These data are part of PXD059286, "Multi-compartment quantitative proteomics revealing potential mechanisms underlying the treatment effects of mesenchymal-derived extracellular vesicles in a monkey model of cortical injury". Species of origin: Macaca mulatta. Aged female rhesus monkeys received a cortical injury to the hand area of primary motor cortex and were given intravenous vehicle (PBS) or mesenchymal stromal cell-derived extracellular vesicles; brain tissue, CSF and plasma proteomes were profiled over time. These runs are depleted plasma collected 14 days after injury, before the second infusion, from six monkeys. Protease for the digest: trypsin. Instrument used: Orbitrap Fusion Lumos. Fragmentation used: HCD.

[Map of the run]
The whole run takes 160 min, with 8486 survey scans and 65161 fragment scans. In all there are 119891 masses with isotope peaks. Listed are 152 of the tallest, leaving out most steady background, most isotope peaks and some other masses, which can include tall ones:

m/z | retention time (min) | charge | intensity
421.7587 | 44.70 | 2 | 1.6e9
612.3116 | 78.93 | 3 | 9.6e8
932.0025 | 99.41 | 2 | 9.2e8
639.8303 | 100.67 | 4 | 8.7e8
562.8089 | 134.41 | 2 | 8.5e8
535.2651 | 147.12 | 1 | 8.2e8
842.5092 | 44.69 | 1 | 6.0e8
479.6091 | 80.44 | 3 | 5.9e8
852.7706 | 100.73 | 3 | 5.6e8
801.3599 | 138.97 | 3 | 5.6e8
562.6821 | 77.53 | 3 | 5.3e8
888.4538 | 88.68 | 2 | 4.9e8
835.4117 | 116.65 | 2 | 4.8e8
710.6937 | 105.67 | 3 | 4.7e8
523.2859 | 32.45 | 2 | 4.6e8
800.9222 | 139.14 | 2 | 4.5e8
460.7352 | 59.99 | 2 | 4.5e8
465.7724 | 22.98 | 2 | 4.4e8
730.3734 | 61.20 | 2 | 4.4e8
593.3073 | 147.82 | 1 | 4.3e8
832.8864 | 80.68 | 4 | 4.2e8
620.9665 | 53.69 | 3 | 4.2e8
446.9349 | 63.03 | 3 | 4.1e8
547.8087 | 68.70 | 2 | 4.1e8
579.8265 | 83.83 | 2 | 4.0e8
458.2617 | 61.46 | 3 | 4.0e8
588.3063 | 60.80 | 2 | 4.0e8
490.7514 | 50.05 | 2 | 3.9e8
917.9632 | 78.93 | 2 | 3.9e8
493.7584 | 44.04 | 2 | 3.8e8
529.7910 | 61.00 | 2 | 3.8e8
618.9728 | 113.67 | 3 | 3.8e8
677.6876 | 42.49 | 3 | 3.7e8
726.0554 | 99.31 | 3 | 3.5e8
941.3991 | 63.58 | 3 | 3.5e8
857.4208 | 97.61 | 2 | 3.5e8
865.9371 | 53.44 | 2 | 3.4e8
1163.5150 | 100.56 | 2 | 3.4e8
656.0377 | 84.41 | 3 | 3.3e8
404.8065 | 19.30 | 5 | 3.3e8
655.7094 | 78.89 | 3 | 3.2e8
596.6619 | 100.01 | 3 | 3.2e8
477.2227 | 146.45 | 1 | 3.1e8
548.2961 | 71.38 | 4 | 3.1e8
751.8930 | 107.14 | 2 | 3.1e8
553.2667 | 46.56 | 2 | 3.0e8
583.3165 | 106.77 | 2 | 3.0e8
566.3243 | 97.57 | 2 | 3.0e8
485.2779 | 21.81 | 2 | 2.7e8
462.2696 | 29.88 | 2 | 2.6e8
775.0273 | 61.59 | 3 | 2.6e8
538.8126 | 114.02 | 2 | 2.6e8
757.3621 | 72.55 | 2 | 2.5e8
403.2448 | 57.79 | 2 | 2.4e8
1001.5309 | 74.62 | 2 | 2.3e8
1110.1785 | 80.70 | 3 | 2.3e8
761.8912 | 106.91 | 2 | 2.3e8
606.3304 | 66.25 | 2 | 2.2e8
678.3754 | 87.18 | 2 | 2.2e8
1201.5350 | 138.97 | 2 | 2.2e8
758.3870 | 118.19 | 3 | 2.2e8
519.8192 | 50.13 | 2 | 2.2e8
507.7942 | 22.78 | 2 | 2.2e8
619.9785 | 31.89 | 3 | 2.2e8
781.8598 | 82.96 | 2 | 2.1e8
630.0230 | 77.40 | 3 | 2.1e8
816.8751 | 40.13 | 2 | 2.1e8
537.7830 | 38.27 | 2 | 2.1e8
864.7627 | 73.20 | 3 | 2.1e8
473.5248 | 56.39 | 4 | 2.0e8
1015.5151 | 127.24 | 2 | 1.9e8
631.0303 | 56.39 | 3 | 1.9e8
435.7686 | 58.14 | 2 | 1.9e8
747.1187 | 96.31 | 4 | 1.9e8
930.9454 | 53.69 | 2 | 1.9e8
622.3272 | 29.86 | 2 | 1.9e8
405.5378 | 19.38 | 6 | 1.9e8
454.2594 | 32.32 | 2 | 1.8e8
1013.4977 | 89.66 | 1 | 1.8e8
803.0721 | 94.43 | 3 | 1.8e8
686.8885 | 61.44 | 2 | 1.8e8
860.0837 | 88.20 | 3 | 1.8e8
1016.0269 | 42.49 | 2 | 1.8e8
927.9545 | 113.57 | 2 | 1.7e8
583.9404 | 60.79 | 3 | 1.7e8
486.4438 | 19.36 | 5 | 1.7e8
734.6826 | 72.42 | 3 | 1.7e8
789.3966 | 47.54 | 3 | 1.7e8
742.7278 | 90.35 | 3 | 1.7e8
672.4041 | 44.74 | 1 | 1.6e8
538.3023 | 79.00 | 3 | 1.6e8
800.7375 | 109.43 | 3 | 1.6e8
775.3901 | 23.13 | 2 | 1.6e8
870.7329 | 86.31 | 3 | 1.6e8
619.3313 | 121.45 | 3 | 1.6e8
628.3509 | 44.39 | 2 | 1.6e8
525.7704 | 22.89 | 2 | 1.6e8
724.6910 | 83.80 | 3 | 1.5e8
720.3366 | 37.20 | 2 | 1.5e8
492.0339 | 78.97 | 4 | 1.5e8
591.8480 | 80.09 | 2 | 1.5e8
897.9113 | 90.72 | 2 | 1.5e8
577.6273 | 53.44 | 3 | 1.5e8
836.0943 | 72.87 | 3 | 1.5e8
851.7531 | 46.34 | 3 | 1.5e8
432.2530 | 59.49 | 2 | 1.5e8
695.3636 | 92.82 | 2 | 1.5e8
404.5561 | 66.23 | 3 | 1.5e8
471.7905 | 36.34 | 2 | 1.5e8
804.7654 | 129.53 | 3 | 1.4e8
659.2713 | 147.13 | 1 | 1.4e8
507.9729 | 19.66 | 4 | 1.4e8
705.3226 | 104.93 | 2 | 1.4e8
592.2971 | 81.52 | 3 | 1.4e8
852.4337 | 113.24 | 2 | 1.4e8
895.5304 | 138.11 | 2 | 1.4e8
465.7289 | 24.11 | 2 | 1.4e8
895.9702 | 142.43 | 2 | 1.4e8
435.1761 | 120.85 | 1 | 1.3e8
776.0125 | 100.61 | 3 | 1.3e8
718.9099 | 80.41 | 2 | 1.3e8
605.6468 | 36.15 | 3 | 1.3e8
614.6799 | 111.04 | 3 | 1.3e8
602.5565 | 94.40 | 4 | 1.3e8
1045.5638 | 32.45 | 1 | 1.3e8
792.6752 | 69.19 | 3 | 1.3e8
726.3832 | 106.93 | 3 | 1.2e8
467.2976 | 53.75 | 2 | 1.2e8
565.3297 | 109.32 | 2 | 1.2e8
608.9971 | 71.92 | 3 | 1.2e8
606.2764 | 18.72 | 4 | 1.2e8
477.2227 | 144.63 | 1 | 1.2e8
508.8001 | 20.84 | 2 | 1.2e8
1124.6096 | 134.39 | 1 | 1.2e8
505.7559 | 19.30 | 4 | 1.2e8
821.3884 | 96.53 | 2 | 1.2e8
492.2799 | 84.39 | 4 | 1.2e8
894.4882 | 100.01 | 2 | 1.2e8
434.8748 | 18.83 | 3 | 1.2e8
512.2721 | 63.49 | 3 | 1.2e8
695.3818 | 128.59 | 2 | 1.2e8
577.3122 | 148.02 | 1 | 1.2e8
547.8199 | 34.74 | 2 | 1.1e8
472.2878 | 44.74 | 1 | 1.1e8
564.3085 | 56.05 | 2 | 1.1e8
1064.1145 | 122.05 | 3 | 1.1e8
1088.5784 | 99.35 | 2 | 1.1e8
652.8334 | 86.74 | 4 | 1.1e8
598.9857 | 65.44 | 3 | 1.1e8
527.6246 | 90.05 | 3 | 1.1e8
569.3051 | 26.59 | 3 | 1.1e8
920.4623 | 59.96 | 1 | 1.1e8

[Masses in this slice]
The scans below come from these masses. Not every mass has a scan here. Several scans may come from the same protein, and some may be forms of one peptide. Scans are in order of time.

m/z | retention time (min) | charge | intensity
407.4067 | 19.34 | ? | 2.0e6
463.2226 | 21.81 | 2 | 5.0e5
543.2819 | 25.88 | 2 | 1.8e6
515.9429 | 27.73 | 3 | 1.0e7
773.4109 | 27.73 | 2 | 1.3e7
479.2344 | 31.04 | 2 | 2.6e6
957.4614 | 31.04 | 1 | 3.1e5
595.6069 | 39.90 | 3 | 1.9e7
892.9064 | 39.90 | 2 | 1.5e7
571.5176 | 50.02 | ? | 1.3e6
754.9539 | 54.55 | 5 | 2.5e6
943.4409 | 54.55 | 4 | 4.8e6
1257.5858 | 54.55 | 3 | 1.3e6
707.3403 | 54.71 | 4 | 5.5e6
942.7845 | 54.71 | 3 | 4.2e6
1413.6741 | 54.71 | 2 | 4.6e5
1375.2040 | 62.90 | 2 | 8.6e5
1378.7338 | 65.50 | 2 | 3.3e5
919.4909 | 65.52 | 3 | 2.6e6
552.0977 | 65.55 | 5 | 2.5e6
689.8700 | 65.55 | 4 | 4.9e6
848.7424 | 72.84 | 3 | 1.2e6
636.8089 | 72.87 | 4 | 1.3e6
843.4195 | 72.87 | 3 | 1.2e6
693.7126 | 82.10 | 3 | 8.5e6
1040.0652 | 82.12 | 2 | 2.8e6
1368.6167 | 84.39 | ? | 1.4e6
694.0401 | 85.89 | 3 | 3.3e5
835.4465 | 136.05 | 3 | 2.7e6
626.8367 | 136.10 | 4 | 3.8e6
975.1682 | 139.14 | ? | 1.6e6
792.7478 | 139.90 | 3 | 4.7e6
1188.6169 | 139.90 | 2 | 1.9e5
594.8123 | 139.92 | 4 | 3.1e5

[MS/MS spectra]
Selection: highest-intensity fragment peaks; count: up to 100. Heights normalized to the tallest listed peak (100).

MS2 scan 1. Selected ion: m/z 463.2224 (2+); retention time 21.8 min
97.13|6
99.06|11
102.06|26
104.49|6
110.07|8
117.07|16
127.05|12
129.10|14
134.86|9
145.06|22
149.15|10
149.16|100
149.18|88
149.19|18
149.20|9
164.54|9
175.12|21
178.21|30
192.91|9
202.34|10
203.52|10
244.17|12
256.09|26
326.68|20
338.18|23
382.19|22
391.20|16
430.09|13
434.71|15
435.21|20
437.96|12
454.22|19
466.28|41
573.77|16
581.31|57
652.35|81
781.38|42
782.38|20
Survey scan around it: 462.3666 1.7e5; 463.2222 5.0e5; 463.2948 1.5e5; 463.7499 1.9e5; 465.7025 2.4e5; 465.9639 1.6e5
Peak annotations:
y1	175.12
y2	338.18
y3	466.28
y4	581.31
y5	652.35
y5^2	326.68
y6	781.38
y6^2	391.20
y7^2	434.71
b2	145.06
y6-H2O^2	382.19
b2-H2O	127.05
b3-H2O	256.09
a2	117.07
prec-H2O^2	454.22
Imm-E	102.06
Rank 1: GSEADKYR (0.99)

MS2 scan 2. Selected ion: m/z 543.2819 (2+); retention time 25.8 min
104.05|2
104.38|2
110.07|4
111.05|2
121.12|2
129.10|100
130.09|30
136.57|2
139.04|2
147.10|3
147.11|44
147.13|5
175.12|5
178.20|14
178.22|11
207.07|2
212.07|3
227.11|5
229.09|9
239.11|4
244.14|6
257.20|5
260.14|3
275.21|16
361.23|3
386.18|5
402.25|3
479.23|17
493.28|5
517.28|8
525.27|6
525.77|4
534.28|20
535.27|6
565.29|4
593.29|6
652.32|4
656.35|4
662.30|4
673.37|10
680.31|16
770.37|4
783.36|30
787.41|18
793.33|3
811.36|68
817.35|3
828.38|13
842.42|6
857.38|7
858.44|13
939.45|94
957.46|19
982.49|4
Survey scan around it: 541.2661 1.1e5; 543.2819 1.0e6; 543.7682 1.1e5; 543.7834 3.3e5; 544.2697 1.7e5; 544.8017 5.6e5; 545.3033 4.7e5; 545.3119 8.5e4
Peak annotations:
y1	147.11
y2	275.21
y4	493.28
y5	656.35
y6	842.42
b2	244.14
b4	593.29
b5	680.31
b6	811.36
b7	939.45
y1-H2O	129.10
y1-NH3	130.09
y2-H2O	257.20
b2-NH3	227.11
b5-H2O	662.30
a4	565.29
a5	652.32
a6	783.36
prec-H2O^2	534.28
internal MK	260.14
Imm-M	104.05
Rank 1: SRWYSMKK (0.99)

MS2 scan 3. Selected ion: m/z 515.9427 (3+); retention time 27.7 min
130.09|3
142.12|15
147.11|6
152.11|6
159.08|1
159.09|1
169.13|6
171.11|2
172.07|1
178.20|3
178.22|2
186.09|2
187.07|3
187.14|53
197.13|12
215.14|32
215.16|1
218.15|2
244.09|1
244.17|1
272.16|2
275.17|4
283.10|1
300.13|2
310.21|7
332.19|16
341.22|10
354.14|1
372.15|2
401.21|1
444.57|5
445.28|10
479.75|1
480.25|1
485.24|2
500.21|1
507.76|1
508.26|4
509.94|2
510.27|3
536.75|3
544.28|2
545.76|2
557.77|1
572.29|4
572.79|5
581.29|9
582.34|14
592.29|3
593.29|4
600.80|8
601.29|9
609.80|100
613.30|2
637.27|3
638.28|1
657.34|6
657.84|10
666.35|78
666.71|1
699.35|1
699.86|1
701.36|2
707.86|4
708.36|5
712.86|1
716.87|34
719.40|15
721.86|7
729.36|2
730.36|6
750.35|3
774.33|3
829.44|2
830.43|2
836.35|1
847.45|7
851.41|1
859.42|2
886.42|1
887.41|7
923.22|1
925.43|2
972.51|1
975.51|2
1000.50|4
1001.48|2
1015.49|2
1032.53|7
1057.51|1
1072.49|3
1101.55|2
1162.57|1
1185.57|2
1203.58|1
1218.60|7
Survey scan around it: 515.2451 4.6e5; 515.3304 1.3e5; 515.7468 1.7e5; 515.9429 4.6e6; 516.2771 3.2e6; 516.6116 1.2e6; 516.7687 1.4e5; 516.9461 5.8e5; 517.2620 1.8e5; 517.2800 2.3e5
Peak annotations:
y1	147.11
y2	218.15
y3	275.17
y4	332.19
y5	445.28
y6	582.34
y7	719.40
y8	847.45
y9	975.51
y10	1032.53
y11^2	581.29
y12	1218.60
y12^2	609.80
y13^2	666.35
y13^3	444.57
y14^2	716.87
b2	215.14
b10	1101.55
y1-NH3	130.09
y8-NH3	830.43
y9-NH3^2	479.75
y10-NH3^2	508.26
y11-H2O^2	572.29
y12-H2O^2	600.80
y12-NH3^2	601.29
y13-H2O^2	657.34
y13-NH3^2	657.84
y14-H2O^2	707.86
b2-H2O	197.13
b3-H2O	310.21
a2	187.14
prec-H2O^3	509.94
internal GE-CO	159.08
internal IG	171.11
internal GQ	186.09
internal GE	187.07
internal GEG	244.09
internal TIG	272.16
internal GEGQ	372.15
internal TIGE	401.21
y9-NH3^2 M+1	480.25
prec-H2O^3 M+1	510.27
y11-H2O^2 M+1	572.79
y14-H2O^2 M+1	708.36
Rank 1: LTIGEGQQHHLGGAK (0.99)

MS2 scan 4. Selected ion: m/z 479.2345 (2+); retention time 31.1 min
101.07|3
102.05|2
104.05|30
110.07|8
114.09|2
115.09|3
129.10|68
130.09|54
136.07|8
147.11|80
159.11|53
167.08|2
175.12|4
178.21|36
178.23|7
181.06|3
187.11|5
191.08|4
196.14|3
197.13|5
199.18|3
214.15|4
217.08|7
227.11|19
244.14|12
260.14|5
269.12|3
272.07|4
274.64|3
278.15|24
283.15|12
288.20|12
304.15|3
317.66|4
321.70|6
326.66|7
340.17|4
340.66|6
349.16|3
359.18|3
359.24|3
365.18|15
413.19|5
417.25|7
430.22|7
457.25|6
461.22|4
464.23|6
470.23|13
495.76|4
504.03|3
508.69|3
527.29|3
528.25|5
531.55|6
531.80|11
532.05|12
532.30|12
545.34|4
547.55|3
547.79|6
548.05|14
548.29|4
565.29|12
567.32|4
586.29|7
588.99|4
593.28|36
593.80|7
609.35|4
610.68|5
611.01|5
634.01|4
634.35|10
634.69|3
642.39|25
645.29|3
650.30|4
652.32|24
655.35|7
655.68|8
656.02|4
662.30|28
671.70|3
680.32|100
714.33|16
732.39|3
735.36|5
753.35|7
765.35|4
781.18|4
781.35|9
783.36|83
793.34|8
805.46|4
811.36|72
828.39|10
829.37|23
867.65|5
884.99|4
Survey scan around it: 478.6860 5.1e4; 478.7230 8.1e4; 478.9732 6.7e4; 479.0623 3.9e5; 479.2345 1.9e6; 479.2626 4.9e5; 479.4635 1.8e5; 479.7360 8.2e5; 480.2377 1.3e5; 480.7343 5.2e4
Compared with scan 2, this peptide measures about 128.09 Da lighter. Recurring here: that scan's b2, b4, b5, b6 and y1. Moved by the same mass: scan 2's y4 to 365.18 (y3 here), y5 to 528.25 (y4 here), y6 to 714.33 (y5 here).
Peak annotations:
y1	147.11
y2	278.15
y3	365.18
y4	528.25
y5	714.33
b2	244.14
b3	430.22
b4	593.28
b5	680.32
b5^2	340.66
b6	811.36
y1-H2O	129.10
y1-NH3	130.09
y2-H2O	260.14
y5-NH3^2	349.16
b2-NH3	227.11
b3-NH3	413.19
b5-H2O	662.30
b6-H2O	793.34
a4	565.29
a5	652.32
a6	783.36
prec-H2O^2	470.23
Imm-M	104.05
Imm-Y	136.07
Rank 1: SRWYSMK (0.98)

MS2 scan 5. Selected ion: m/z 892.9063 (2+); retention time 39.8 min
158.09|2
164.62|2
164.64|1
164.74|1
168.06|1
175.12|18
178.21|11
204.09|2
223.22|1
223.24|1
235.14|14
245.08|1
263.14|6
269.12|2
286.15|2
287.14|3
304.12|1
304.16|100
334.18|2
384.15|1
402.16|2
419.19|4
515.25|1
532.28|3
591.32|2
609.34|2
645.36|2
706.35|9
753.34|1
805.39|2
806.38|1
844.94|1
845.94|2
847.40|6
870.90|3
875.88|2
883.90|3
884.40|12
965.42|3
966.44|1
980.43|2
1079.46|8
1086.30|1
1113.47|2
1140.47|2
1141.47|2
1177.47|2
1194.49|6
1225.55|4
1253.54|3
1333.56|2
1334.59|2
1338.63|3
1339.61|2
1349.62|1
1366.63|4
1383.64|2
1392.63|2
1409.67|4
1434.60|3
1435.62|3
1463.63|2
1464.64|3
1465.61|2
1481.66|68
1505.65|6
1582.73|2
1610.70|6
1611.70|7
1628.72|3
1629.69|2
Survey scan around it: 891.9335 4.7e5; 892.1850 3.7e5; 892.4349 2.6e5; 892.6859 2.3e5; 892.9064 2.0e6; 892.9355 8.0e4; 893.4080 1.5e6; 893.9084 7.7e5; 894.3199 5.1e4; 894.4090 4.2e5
Peak annotations:
y1	175.12
y2	304.16
y3	419.19
y4	532.28
y5	645.36
y6	805.39
y7	965.42
y8	1079.46
y9	1194.49
b2	263.14
b3	334.18
b5	591.32
b6	706.35
b8	980.43
b10	1253.54
b11	1366.63
b12	1481.66
b13	1610.70
y1-NH3	158.09
y2-H2O	286.15
y2-NH3	287.14
y3-NH3	402.16
y4-NH3	515.25
y9-NH3	1177.47
y10-NH3	1333.56
y12-NH3	1505.65
y12-NH3^2	753.34
b12-NH3	1464.64
a2	235.14
a10	1225.55
a11	1338.63
prec-H2O^2	883.90
prec-NH3^2	884.40
internal DE	245.08
b13 M+1	1611.70
Rank 1: YVATRDNC(+57.02)C(+57.02)ILDER (0.99)

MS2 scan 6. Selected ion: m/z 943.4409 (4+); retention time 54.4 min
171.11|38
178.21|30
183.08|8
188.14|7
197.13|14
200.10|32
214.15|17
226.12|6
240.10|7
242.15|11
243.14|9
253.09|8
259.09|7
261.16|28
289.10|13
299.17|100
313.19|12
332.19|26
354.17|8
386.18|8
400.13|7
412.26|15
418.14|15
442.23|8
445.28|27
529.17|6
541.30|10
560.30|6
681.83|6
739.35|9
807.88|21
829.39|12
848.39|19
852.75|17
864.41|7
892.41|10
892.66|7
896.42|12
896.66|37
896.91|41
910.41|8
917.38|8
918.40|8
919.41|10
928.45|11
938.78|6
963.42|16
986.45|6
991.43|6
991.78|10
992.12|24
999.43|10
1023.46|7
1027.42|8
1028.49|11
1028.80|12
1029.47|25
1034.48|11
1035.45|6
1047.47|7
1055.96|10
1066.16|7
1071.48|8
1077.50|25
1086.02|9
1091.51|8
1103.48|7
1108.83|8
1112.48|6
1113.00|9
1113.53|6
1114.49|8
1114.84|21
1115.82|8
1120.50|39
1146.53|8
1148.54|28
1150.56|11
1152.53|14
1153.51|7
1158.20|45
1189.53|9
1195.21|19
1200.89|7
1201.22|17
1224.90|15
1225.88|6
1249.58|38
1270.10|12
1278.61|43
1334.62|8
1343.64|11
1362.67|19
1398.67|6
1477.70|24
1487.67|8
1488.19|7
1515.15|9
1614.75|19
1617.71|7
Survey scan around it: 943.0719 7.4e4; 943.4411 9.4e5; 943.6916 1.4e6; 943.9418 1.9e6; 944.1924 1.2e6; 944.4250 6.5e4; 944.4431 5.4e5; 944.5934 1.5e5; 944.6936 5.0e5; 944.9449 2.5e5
Peak annotations:
y2	261.16
y3	332.19
y4	445.28
y5	560.30
y7	848.39
y8	963.42
y9	1091.51
y10	1148.54
y11	1249.58
y12	1362.67
y12^2	681.83
y13	1477.70
y13^2	739.35
y14	1614.75
y14^2	807.88
y16^2	928.45
y19^2	1086.02
y22^2	1278.61
y22^3	852.75
y25^3	991.78
y26^3	1034.48
y27^3	1077.50
y28^3	1120.50
y29^3	1158.20
y30^3	1200.89
b2	171.11
b3	299.17
b4	412.26
b5	541.30
y22-NH3^2	1270.10
y23-NH3^2	1334.62
y24-NH3^2	1398.67
internal AQ	200.10
internal QL-CO	214.15
internal QL	242.15
internal LE	243.14
internal HD	253.09
internal EE	259.09
internal QC(+57.02)	289.10
internal AQL	313.19
internal PC(+57.02)K	386.18
internal EQC(+57.02)-H2O	400.13
internal EQC(+57.02)	418.14
internal AQLE	442.23
y25^3 M+1	992.12
y30^3 M+1	1201.22
Rank 1: VAQLEEQC(+57.02)QEPC(+57.02)KDTVQIHDITGKDC(+57.02)QDIANK (0.99)

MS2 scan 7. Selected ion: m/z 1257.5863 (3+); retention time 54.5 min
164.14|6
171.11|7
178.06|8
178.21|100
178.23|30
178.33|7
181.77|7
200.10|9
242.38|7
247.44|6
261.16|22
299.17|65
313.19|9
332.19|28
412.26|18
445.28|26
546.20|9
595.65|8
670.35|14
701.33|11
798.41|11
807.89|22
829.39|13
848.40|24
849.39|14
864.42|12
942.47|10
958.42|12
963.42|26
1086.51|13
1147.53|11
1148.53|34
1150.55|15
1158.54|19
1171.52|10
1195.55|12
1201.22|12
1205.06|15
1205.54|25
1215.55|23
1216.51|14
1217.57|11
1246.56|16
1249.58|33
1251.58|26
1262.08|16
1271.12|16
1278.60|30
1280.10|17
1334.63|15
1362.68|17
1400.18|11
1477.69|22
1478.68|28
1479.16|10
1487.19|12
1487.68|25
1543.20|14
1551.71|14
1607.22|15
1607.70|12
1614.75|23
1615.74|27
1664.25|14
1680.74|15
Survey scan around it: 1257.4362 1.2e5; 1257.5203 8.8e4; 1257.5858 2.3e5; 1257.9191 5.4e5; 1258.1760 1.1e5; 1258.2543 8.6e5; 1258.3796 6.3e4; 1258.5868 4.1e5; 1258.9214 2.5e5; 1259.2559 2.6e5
Same neutral mass as scan 6, at another charge and at about the same time. Shared peaks include scan 6's y8, y10, y11, y12, y13, y14, y14^2 and y22^2.
Peak annotations:
y2	261.16
y3	332.19
y4	445.28
y7	848.40
y8	963.42
y10	1148.53
y11	1249.58
y12	1362.68
y13	1477.69
y14	1614.75
y14^2	807.89
y15^2	864.42
y22^2	1278.60
y25^2	1487.19
y27^2	1615.74
b2	171.11
b3	299.17
b4	412.26
b6	670.35
b7	798.41
b8	958.42
b9	1086.51
b10	1215.55
b19^2	1147.53
b20^2	1205.06
y23-NH3^2	1334.63
y25-NH3^2	1478.68
y27-NH3^2	1607.22
prec-H2O^3	1251.58
internal AQ	200.10
internal AQL	313.19
internal EQC(+57.02)Q	546.20
internal PC(+57.02)KDTV	701.33
Rank 1: VAQLEEQC(+57.02)QEPC(+57.02)KDTVQIHDITGKDC(+57.02)QDIANK (0.99)

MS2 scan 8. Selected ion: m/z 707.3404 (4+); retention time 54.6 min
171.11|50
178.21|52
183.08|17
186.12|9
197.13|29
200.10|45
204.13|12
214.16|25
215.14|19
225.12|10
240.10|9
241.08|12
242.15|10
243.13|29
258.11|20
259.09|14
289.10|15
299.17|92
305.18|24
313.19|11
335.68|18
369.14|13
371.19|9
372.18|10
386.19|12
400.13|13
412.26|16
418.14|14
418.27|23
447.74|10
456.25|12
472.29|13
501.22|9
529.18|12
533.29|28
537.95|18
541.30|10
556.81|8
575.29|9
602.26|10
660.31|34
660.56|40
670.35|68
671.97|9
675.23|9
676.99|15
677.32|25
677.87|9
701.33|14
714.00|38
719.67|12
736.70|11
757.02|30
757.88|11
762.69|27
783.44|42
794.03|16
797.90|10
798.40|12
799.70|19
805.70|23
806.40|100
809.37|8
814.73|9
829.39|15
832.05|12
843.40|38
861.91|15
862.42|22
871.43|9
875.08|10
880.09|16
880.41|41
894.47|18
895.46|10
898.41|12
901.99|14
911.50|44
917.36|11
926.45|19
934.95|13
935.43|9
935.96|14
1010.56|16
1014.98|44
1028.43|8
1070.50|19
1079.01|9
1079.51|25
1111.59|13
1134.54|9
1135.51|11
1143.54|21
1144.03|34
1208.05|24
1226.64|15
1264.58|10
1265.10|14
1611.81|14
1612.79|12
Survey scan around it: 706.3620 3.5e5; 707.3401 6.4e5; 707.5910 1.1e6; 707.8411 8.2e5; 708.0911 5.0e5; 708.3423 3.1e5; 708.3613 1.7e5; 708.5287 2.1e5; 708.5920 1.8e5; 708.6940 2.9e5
Compared with scan 6, this peptide measures about 944.40 Da lighter. Recurring here: scan 6's b2, b3, b4 and b5. Shifted by that mass, divided by the ion's charge: that scan's y10 to 204.13 (y2 here), y11 to 305.18 (y3 here), y12 to 418.27 (y4 here), y13 to 533.29 (y5 here), y14^2 to 335.68 (y6^2 here).
Peak annotations:
y2	204.13
y3	305.18
y4	418.27
y5	533.29
y6^2	335.68
y7	783.44
y8	911.50
y8^2	456.25
y9	1010.56
y10	1111.59
y11	1226.64
y12^2	677.87
y13^2	757.88
y14	1611.81
y14^2	806.40
y14^3	537.95
y16^2	934.95
y17^2	1014.98
y17^3	676.99
y18^3	719.67
y19^2	1143.54
y19^3	762.69
y20^2	1208.05
y20^3	805.70
y21^2	1264.58
y21^3	843.40
b2	171.11
b3	299.17
b4	412.26
b5	541.30
b6	670.35
b7	798.40
b18^2	1079.01
b22^3	875.08
y2-H2O	186.12
y8-NH3	894.47
y8-NH3^2	447.74
y14-NH3^2	797.90
y15-H2O^2	861.91
y15-NH3^2	862.42
y16-NH3^2	926.45
b18-NH3^2	1070.50
internal IT-H2O	197.13
internal AQ	200.10
internal QL-CO	214.16
internal IT	215.14
internal LE-H2O	225.12
internal EQ-H2O	240.10
internal EE-H2O	241.08
internal QL	242.15
internal LE	243.13
internal EQ	258.11
internal EE	259.09
internal QC(+57.02)	289.10
internal AQL	313.19
internal QLE	371.19
internal LEE	372.18
internal PC(+57.02)K	386.19
internal EQC(+57.02)-H2O	400.13
internal EQC(+57.02)	418.14
internal PC(+57.02)KD	501.22
internal PC(+57.02)KDT	602.26
internal PC(+57.02)KDTV	701.33
y17^3 M+1	677.32
y19^2 M+1	1144.03
Rank 1: VAQLEEQC(+57.02)QEPC(+57.02)KDTVQIHDITGK (0.99)

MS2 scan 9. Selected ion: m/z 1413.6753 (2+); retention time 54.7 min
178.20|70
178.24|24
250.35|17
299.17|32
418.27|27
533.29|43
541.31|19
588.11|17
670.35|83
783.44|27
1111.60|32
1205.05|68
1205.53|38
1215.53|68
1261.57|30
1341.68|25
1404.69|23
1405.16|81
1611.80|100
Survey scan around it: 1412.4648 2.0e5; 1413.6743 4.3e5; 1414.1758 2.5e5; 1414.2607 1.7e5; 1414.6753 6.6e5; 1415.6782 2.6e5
The same neutral mass as scan 8, at another charge and at about the same time. The peaks in common include scan 8's b3, b6, y4, y5, y7, y10 and y14.
Peak annotations:
y4	418.27
y5	533.29
y7	783.44
y10	1111.60
y14	1611.80
b3	299.17
b6	670.35
b10	1215.53
b20^2	1205.05
b21^2	1261.57
prec-H2O^2	1404.69
prec-NH3^2	1405.16
Rank 1: VAQLEEQC(+57.02)QEPC(+57.02)KDTVQIHDITGK (0.90)

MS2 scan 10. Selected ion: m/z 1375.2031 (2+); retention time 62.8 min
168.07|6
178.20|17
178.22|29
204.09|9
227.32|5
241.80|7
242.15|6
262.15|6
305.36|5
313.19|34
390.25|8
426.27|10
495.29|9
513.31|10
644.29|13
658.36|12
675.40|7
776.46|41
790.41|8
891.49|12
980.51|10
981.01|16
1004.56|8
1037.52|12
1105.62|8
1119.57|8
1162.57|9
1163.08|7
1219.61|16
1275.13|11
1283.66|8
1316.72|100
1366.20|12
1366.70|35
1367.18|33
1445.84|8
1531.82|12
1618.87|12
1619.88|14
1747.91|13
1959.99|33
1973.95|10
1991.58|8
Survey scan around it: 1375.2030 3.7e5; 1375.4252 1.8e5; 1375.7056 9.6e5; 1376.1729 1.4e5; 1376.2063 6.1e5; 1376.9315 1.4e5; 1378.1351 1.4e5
Peak annotations:
y2	262.15
y3	390.25
y6	675.40
y7	776.46
y8	891.49
y9	1004.56
y10	1105.62
y12	1316.72
y14	1531.82
y15	1618.87
y16	1747.91
y18	1959.99
y18^2	980.51
y19^2	1037.52
y21^2	1162.57
b3	313.19
b4	426.27
b5	513.31
b7	790.41
b18	1973.95
b5-H2O	495.29
b6-H2O	658.36
prec-H2O^2	1366.20
prec-NH3^2	1366.70
internal IQ	242.15
internal PDESSK	644.29
y18^2 M+1	981.01
y15 M+1	1619.88
Rank 1: AIQLSYNPDESSKPNTIDTATLKSR (0.99)

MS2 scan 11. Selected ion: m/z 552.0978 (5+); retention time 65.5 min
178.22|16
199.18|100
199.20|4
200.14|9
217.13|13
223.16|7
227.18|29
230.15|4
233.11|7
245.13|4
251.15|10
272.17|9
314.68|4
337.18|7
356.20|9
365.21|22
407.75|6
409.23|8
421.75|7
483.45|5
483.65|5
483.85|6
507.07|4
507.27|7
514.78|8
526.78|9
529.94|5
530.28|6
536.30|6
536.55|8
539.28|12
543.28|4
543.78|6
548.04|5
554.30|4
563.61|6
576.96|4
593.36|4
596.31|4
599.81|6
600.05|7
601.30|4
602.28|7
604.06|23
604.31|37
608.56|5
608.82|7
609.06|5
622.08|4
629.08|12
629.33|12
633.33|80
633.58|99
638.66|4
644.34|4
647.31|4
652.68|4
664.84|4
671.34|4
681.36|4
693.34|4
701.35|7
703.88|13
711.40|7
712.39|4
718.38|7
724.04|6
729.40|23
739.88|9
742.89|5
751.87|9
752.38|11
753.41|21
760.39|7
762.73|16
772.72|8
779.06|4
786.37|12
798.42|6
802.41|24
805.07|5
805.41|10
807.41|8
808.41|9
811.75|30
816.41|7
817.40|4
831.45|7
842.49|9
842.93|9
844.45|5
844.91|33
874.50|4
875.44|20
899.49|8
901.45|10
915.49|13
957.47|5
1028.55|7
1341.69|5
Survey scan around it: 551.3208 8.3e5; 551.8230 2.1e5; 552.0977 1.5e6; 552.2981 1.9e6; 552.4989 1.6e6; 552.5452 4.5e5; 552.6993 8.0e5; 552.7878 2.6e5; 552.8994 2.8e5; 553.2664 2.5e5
Peak annotations:
y2	233.11
y9	802.41
y10	915.49
y11^2	526.78
y15^2	751.87
y17^2	844.91
y17^3	563.61
y18^2	901.45
y18^3	601.30
y22^3	762.73
y23^3	811.75
b2	227.18
b13-H2O^2	711.40
b15-NH3^2	844.45
a2	199.18
internal PFNRLT	729.40
y15^2 M+1	752.38
Rank 1: IIPFNRLTIGEGQQHHLGGAKQAGDV (0.90)

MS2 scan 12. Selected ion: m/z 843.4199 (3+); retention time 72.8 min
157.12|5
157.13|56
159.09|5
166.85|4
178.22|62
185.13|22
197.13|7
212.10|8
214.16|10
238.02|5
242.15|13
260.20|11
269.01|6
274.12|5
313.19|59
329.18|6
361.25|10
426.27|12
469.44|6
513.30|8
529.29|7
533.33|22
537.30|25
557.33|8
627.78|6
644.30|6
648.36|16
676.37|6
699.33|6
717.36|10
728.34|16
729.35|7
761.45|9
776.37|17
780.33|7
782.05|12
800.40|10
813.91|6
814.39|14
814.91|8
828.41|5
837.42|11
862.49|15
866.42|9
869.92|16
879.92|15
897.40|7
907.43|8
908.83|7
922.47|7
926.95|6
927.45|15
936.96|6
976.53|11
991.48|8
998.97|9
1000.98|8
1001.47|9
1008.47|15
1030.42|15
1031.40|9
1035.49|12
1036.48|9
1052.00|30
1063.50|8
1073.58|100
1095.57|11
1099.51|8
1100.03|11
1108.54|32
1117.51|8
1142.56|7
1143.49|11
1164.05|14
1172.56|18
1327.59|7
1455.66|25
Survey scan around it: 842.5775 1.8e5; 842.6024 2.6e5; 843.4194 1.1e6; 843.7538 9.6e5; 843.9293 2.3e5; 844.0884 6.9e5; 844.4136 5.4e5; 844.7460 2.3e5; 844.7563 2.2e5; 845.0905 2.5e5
Compared with scan 10, the neutral mass is about 221.15 Da lighter. Recurring here: scan 10's b3, b4 and b5. Shifted by that mass, divided by the ion's charge: scan 10's y18^2 to 869.92 (y16^2 here), y19^2 to 926.95 (y17^2 here), y21^2 to 1052.00 (y19^2 here).
Peak annotations:
y2	260.20
y3	361.25
y5	533.33
y6	648.36
y7	761.45
y8	862.49
y9	976.53
y10	1073.58
y10^2	537.30
y16^2	869.92
y17^2	926.95
y18^2	1008.47
y19^2	1052.00
y20^2	1108.54
y21^2	1172.56
y21^3	782.05
b2	185.13
b3	313.19
b4	426.27
b5	513.30
b6	676.37
b12	1327.59
b13	1455.66
b13^2	728.34
y20-NH3^2	1100.03
y21-NH3^2	1164.05
a2	157.13
prec-H2O^3	837.42
internal NP	212.10
internal IQ-CO	214.16
internal IQ	242.15
internal QLS	329.18
Rank 1: AIQLSYNPDESSKPNTIDTATLK, carrying a sodium ion in place of a proton (+21.982 Da) at an undetermined site (0.90)

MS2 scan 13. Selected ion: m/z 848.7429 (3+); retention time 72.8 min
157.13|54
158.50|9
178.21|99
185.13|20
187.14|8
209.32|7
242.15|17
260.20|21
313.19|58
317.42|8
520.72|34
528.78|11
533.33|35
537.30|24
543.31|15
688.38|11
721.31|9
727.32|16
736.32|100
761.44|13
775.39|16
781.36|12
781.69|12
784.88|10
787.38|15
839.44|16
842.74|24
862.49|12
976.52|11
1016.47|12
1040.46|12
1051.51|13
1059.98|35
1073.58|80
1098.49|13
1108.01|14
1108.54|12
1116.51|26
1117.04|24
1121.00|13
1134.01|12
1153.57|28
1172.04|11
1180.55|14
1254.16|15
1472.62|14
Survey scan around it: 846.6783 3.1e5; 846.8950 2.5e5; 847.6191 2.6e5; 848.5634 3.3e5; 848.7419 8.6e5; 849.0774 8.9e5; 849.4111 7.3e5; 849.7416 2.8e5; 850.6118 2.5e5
Compared with scan 12, the neutral mass is about 15.97 Da heavier. Recurring here: that scan's b3, y2, y5, y7, y8, y9, y10 and y10^2. Moved by the same mass, divided by the ion's charge: scan 12's b13^2 to 736.32, y18^2 to 1016.47, y19^2 to 1059.98, y20^2 to 1116.51, y21^2 to 1180.55.
Peak annotations:
y2	260.20
y5	533.33
y7	761.44
y8	862.49
y9	976.52
y10	1073.58
y10^2	537.30
y13^2	688.38
y18^2	1016.47
y19^2	1059.98
y20^2	1116.51
y21^2	1180.55
b2	185.13
b3	313.19
b13^2	736.32
y10-NH3^2	528.78
y20-NH3^2	1108.01
y21-NH3^2	1172.04
b13-H2O^2	727.32
b21-H2O^2	1134.01
a2	157.13
prec-H2O^3	842.74
internal IQ	242.15
Rank 1: AIQLSYNPDESSKPNTIDTATLK with a calcium ion in place of two protons (+37.947 Da); the site is not settled (0.90)

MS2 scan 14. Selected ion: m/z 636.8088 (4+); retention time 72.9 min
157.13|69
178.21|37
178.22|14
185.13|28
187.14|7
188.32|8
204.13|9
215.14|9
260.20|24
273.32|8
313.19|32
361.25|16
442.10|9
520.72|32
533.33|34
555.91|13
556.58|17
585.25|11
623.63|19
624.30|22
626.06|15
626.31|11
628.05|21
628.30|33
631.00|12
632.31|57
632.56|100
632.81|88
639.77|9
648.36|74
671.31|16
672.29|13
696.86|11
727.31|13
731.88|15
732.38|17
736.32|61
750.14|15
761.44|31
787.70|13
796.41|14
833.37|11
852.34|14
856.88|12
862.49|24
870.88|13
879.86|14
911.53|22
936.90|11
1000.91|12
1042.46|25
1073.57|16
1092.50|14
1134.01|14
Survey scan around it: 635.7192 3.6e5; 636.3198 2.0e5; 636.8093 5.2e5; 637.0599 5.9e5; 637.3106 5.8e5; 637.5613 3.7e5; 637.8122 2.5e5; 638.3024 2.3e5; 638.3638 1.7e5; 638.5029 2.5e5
Peak annotations:
y2	260.20
y3	361.25
y5	533.33
y6	648.36
y7	761.44
y8	862.49
y17^3	623.63
b2	185.13
b3	313.19
b13^2	736.32
b20^2	1092.50
b13-H2O^2	727.31
b21-H2O^2	1134.01
a2	157.13
prec-H2O^4	632.31
prec-NH3^4	632.56
internal TI-CO	187.14
internal TI	215.14
prec-NH3^4 M+1	632.81
Rank 1: AIQLSYNPDESSKPNTIDTATLK with a calcium ion in place of two protons (+37.947 Da) (unlocalised) (0.40)

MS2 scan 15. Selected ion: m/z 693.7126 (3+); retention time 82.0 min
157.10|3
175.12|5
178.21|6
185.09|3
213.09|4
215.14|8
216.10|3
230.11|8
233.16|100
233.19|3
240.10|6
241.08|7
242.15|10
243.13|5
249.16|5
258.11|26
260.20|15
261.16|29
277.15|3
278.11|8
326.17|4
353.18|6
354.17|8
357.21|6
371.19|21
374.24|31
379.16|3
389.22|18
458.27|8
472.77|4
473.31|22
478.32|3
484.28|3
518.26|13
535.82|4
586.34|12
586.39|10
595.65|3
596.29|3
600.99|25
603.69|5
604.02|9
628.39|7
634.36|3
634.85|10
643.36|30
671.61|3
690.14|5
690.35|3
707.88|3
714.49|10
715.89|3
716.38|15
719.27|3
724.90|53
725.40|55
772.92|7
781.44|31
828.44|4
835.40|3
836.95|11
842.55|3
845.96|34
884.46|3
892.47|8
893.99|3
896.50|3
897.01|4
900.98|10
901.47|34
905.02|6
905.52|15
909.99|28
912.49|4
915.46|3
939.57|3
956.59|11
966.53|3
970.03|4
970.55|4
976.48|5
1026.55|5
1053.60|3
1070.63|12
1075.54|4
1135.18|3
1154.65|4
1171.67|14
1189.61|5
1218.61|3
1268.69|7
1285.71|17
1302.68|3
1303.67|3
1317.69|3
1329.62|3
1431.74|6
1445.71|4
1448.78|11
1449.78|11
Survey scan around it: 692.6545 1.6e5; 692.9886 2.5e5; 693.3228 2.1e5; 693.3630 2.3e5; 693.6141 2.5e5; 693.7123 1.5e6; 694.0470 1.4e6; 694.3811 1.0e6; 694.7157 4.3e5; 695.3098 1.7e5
Peak annotations:
y2	260.20
y3	374.24
y4	473.31
y5	586.39
y6	714.49
y7	842.55
y8	956.59
y9	1070.63
y9^2	535.82
y10	1171.67
y10^2	586.34
y11	1285.71
y11^2	643.36
y12	1448.78
y12^2	724.90
y13^2	781.44
y14^2	845.96
y15^2	909.99
y16^2	966.53
b2	261.16
b3	389.22
b4	518.26
y3-NH3	357.21
y8-NH3	939.57
y9-NH3	1053.60
y10-NH3	1154.65
y11-NH3	1268.69
y11-H2O^2	634.36
y11-NH3^2	634.85
y12-NH3	1431.74
y12-H2O^2	715.89
y12-NH3^2	716.38
y13-NH3^2	772.92
y14-H2O^2	836.95
y15-H2O^2	900.98
b15-H2O^2	901.47
a2	233.16
internal EI-CO	215.14
internal NT	216.10
internal QE-CO	230.11
internal QE-H2O	240.10
internal LQ	242.15
internal EI	243.13
internal IY-CO	249.16
internal QE	258.11
internal IY	277.15
internal YN	278.11
internal LQE-H2O	353.18
internal LQE	371.19
internal YNT	379.16
y12^2 M+1	725.40
y12 M+1	1449.78
Rank 1: FLQEIYNTNNQKIVNLK (0.99)

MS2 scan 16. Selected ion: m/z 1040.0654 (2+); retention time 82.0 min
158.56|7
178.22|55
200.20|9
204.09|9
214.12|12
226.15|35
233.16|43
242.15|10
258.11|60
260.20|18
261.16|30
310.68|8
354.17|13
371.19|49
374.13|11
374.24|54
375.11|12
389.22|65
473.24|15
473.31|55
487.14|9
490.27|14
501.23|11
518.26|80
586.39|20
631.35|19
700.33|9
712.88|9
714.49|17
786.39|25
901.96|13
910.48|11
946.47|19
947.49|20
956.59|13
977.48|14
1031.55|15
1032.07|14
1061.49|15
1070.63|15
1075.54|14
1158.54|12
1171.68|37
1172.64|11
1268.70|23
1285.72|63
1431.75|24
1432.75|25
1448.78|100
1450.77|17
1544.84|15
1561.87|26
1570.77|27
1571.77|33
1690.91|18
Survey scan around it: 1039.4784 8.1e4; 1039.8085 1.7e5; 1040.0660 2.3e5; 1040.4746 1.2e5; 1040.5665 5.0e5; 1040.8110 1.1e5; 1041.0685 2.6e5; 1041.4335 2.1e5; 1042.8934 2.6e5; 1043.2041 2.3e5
The same neutral mass as scan 15, in a different charge state and at about the same time. Recurring here: that scan's y4, y5, y6, y8, y9, y10, y11 and y12.
Peak annotations:
y2	260.20
y3	374.24
y4	473.31
y5	586.39
y6	714.49
y8	956.59
y9	1070.63
y10	1171.68
y11	1285.72
y12	1448.78
y13	1561.87
y14	1690.91
b2	261.16
b3	389.22
b4	518.26
b5	631.35
b15^2	910.48
y11-NH3	1268.70
y12-NH3	1431.75
y13-NH3	1544.84
b4-NH3	501.23
b15-NH3^2	901.96
a2	233.16
a4	490.27
prec-NH3^2	1031.55
internal VN	214.12
internal LQ	242.15
internal QE	258.11
internal LQE	371.19
y12-NH3 M+1	1432.75
Rank 1: FLQEIYNTNNQKIVNLK (0.99)

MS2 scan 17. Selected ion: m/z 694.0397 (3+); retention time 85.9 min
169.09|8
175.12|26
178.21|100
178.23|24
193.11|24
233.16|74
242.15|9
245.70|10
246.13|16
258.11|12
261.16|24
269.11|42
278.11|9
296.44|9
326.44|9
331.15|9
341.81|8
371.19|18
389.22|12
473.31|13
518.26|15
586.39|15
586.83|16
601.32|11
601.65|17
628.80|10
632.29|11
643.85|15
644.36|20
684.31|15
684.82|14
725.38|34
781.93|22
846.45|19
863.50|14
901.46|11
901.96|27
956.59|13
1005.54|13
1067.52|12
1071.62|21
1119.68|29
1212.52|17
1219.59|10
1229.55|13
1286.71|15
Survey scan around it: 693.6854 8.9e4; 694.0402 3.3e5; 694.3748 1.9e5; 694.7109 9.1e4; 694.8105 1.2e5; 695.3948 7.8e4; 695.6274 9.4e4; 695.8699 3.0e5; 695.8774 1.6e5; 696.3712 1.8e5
Compared with scan 16, the neutral mass is about 0.98 Da heavier. The peaks in common include scan 16's b2, b3, b4, y4, y5 and y8. Moved by the same mass: scan 16's y9 to 1071.62, y11 to 1286.71.
Peak annotations:
y4	473.31
y5	586.39
y8	956.59
y9	1071.62
y10^2	586.83
y11	1286.71
y11^2	643.85
y12^2	725.38
y13^2	781.93
y14^2	846.45
b2	261.16
b3	389.22
b4	518.26
y15-H2O^2	901.46
b15-H2O^2	901.96
a2	233.16
internal LQE	371.19
Rank 1: FLQEIYNTN(+0.98)NQKIVNLK (0.85); else FLQEIYNTNN(+0.98)QKIVNLK (0.10)

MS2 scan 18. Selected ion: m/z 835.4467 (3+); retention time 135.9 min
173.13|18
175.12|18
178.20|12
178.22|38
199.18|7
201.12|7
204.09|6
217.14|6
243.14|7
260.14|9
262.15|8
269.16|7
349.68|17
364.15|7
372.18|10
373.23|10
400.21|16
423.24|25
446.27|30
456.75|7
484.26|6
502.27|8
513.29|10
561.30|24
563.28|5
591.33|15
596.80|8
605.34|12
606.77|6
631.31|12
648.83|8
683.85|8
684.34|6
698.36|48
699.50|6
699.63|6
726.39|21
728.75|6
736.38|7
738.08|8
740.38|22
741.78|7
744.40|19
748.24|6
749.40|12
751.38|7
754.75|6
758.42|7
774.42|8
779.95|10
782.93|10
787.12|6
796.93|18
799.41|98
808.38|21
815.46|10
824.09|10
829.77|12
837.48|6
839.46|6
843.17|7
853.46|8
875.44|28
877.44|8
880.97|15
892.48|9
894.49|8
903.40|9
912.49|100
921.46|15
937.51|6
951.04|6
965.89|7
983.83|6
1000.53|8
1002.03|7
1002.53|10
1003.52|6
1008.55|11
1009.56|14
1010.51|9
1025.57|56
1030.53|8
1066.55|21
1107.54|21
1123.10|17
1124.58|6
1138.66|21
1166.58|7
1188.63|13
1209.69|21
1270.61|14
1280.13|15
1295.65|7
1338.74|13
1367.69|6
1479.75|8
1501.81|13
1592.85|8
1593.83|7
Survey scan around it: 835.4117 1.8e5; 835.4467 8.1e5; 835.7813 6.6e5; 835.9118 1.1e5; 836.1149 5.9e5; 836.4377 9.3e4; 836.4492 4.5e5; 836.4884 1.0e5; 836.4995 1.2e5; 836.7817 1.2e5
Peak annotations:
y1	175.12
y4	446.27
y5	561.30
y6	698.36
y6^2	349.68
y7	799.41
y7^2	400.21
y8	912.49
y8^2	456.75
y9	1025.57
y9^2	513.29
y10	1138.66
y11	1209.69
y11^2	605.34
y12	1338.74
y13	1501.81
y14^2	815.46
y15^2	880.97
y16^2	937.51
y17^2	1002.03
y18^2	1066.55
y19^2	1123.10
y20^2	1188.63
b2	260.14
b3	373.23
b4	502.27
b5	631.31
b6	744.40
b7	875.44
b8	1003.52
b9	1166.58
b10	1295.65
b11^2	683.85
b12	1479.75
b12^2	740.38
b13	1592.85
b13^2	796.93
b14^2	853.46
y8-H2O	894.49
y9-NH3	1008.55
b4-H2O	484.26
b6-H2O	726.39
prec-NH3^3	829.77
internal SI-CO	173.13
internal SI	201.12
internal LE	243.14
internal YEA	364.15
internal LEE	372.18
y17^2 M+1	1002.53
Rank 1: KMLEEIMKYEALILTHDASIR (0.99)

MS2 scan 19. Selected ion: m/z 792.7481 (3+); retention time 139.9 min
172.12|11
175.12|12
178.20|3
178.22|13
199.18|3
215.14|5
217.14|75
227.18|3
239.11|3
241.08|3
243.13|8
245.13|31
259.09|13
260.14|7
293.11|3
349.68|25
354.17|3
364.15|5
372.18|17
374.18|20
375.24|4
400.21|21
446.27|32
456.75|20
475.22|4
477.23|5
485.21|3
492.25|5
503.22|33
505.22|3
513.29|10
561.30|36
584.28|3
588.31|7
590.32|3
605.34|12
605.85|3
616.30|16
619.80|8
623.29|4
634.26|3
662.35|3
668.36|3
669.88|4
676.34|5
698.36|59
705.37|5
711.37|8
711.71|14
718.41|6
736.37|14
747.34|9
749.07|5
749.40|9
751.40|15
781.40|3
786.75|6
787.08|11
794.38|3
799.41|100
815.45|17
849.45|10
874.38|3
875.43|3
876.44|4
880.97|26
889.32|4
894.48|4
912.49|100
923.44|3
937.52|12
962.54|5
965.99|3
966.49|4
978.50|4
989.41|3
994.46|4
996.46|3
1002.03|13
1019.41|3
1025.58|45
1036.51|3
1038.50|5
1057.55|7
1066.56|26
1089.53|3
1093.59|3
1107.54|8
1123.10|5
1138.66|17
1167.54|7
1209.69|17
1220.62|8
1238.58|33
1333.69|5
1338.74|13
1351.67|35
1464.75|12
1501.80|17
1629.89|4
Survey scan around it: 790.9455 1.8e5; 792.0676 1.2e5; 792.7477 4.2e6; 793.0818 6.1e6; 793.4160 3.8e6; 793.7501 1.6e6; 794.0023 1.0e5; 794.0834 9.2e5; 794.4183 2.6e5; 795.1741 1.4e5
Compared with scan 18, the neutral mass is about 128.10 Da lighter. Recurring here: scan 18's y12, y13, y14^2, y15^2, y16^2, y17^2, y18^2 and y19^2. Shifted by that mass: that scan's b3 to 245.13 (b2 here), b4 to 374.18 (b3 here), b5 to 503.22 (b4 here), b6 to 616.30 (b5 here), b7 to 747.34 (b6 here).
Peak annotations:
y1	175.12
y3	375.24
y4	446.27
y5	561.30
y6	698.36
y6^2	349.68
y7	799.41
y7^2	400.21
y8	912.49
y8^2	456.75
y9	1025.58
y9^2	513.29
y10	1138.66
y11	1209.69
y12	1338.74
y12^2	669.88
y13	1501.80
y13^2	751.40
y14	1629.89
y14^2	815.45
y15^2	880.97
y16^2	937.52
y17^2	1002.03
y17^3	668.36
y18^2	1066.56
y18^3	711.37
y19^2	1123.10
y19^3	749.07
b2	245.13
b3	374.18
b4	503.22
b5	616.30
b6	747.34
b7	875.43
b8	1038.50
b9	1167.54
b9^2	584.28
b10	1238.58
b10^2	619.80
b11	1351.67
b11^2	676.34
b12	1464.75
b16^2	965.99
y7-H2O	781.40
y8-H2O	894.48
y18-H2O^2	1057.55
b4-H2O	485.21
b18-NH3^2	1036.51
a2	217.14
a4	475.22
a5	588.31
prec-H2O^3	786.75
prec-NH3^3	787.08
internal LI-CO	199.18
internal LT	215.14
internal LI	227.18
internal TH	239.11
internal EE-H2O	241.08
internal LE	243.13
internal EE	259.09
internal MK	260.14
internal YE	293.11
internal YEA	364.15
internal LEE	372.18
internal YEAL	477.23
internal KYEA	492.25
y18^3 M+1	711.71
y19^3 M+1	749.40
b16^2 M+1	966.49
Rank 1: MLEEIMKYEALILTHDASIR (0.99)

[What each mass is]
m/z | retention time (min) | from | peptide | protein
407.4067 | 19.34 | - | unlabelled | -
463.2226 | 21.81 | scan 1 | GSEADKYR | FGG
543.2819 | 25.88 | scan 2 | SRWYSMKK | FGG
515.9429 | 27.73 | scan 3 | LTIGEGQQHHLGGAK | FGG
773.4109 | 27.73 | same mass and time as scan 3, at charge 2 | LTIGEGQQHHLGGAK | FGG
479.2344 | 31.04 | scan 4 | SRWYSMK | FGG
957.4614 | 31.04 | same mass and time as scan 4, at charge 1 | SRWYSMK | FGG
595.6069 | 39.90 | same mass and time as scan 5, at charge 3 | YVATRDNC(+57.02)C(+57.02)ILDER | FGG
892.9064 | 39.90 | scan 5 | YVATRDNC(+57.02)C(+57.02)ILDER | FGG
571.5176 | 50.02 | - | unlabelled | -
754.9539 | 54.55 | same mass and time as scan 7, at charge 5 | VAQLEEQC(+57.02)QEPC(+57.02)KDTVQIHDITGKDC(+57.02)QDIANK | FGG
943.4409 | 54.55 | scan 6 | VAQLEEQC(+57.02)QEPC(+57.02)KDTVQIHDITGKDC(+57.02)QDIANK | FGG
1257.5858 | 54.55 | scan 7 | VAQLEEQC(+57.02)QEPC(+57.02)KDTVQIHDITGKDC(+57.02)QDIANK | FGG
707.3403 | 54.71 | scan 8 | VAQLEEQC(+57.02)QEPC(+57.02)KDTVQIHDITGK | FGG
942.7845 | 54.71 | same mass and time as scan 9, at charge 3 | VAQLEEQC(+57.02)QEPC(+57.02)KDTVQIHDITGK | FGG
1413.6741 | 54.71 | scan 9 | VAQLEEQC(+57.02)QEPC(+57.02)KDTVQIHDITGK | FGG
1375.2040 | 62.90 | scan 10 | AIQLSYNPDESSKPNTIDTATLKSR | FGG
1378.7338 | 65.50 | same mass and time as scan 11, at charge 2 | IIPFNRLTIGEGQQHHLGGAKQAGDV | FGG
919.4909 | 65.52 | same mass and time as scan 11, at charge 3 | IIPFNRLTIGEGQQHHLGGAKQAGDV | FGG
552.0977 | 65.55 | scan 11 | IIPFNRLTIGEGQQHHLGGAKQAGDV | FGG
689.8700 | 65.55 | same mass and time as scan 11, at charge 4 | IIPFNRLTIGEGQQHHLGGAKQAGDV | FGG
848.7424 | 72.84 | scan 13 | AIQLSYNPDESSKPNTIDTATLK + a calcium ion in place of two protons (+37.947 Da) (site open) | FGG
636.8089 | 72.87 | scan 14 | AIQLSYNPDESSKPNTIDTATLK and a calcium ion in place of two protons (+37.947 Da), position not fixed by the fragments (only a guess) | FGG, if the peptide is right
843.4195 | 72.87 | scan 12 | AIQLSYNPDESSKPNTIDTATLK with a sodium ion in place of a proton (+21.982 Da); the site is not settled | FGG
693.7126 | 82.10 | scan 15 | FLQEIYNTNNQKIVNLK | FGG
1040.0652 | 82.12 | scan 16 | FLQEIYNTNNQKIVNLK | FGG
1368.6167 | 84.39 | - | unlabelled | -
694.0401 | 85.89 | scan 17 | FLQEIYNTN(+0.98)NQKIVNLK (site uncertain) | FGG
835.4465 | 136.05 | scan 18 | KMLEEIMKYEALILTHDASIR | FGG
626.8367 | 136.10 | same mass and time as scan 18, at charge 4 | KMLEEIMKYEALILTHDASIR | FGG
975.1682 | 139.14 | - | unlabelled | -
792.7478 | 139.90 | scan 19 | MLEEIMKYEALILTHDASIR | FGG
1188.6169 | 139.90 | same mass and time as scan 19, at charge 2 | MLEEIMKYEALILTHDASIR | FGG
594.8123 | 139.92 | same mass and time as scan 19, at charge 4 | MLEEIMKYEALILTHDASIR | FGG

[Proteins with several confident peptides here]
- Scans 1, 2, 3, 4, 5, 6, 7, 8, 9, 10, 11, 12, 13, 15, 16, 17, 18 and 19: 13 peptides of Fibrinogen gamma chain (FGG, F6UZ20). These scans cover residues 27-40, 89-151, 154-185, 294-301, 400-407 and 412-437 of its 437 residues. Scan 14 may belong here too.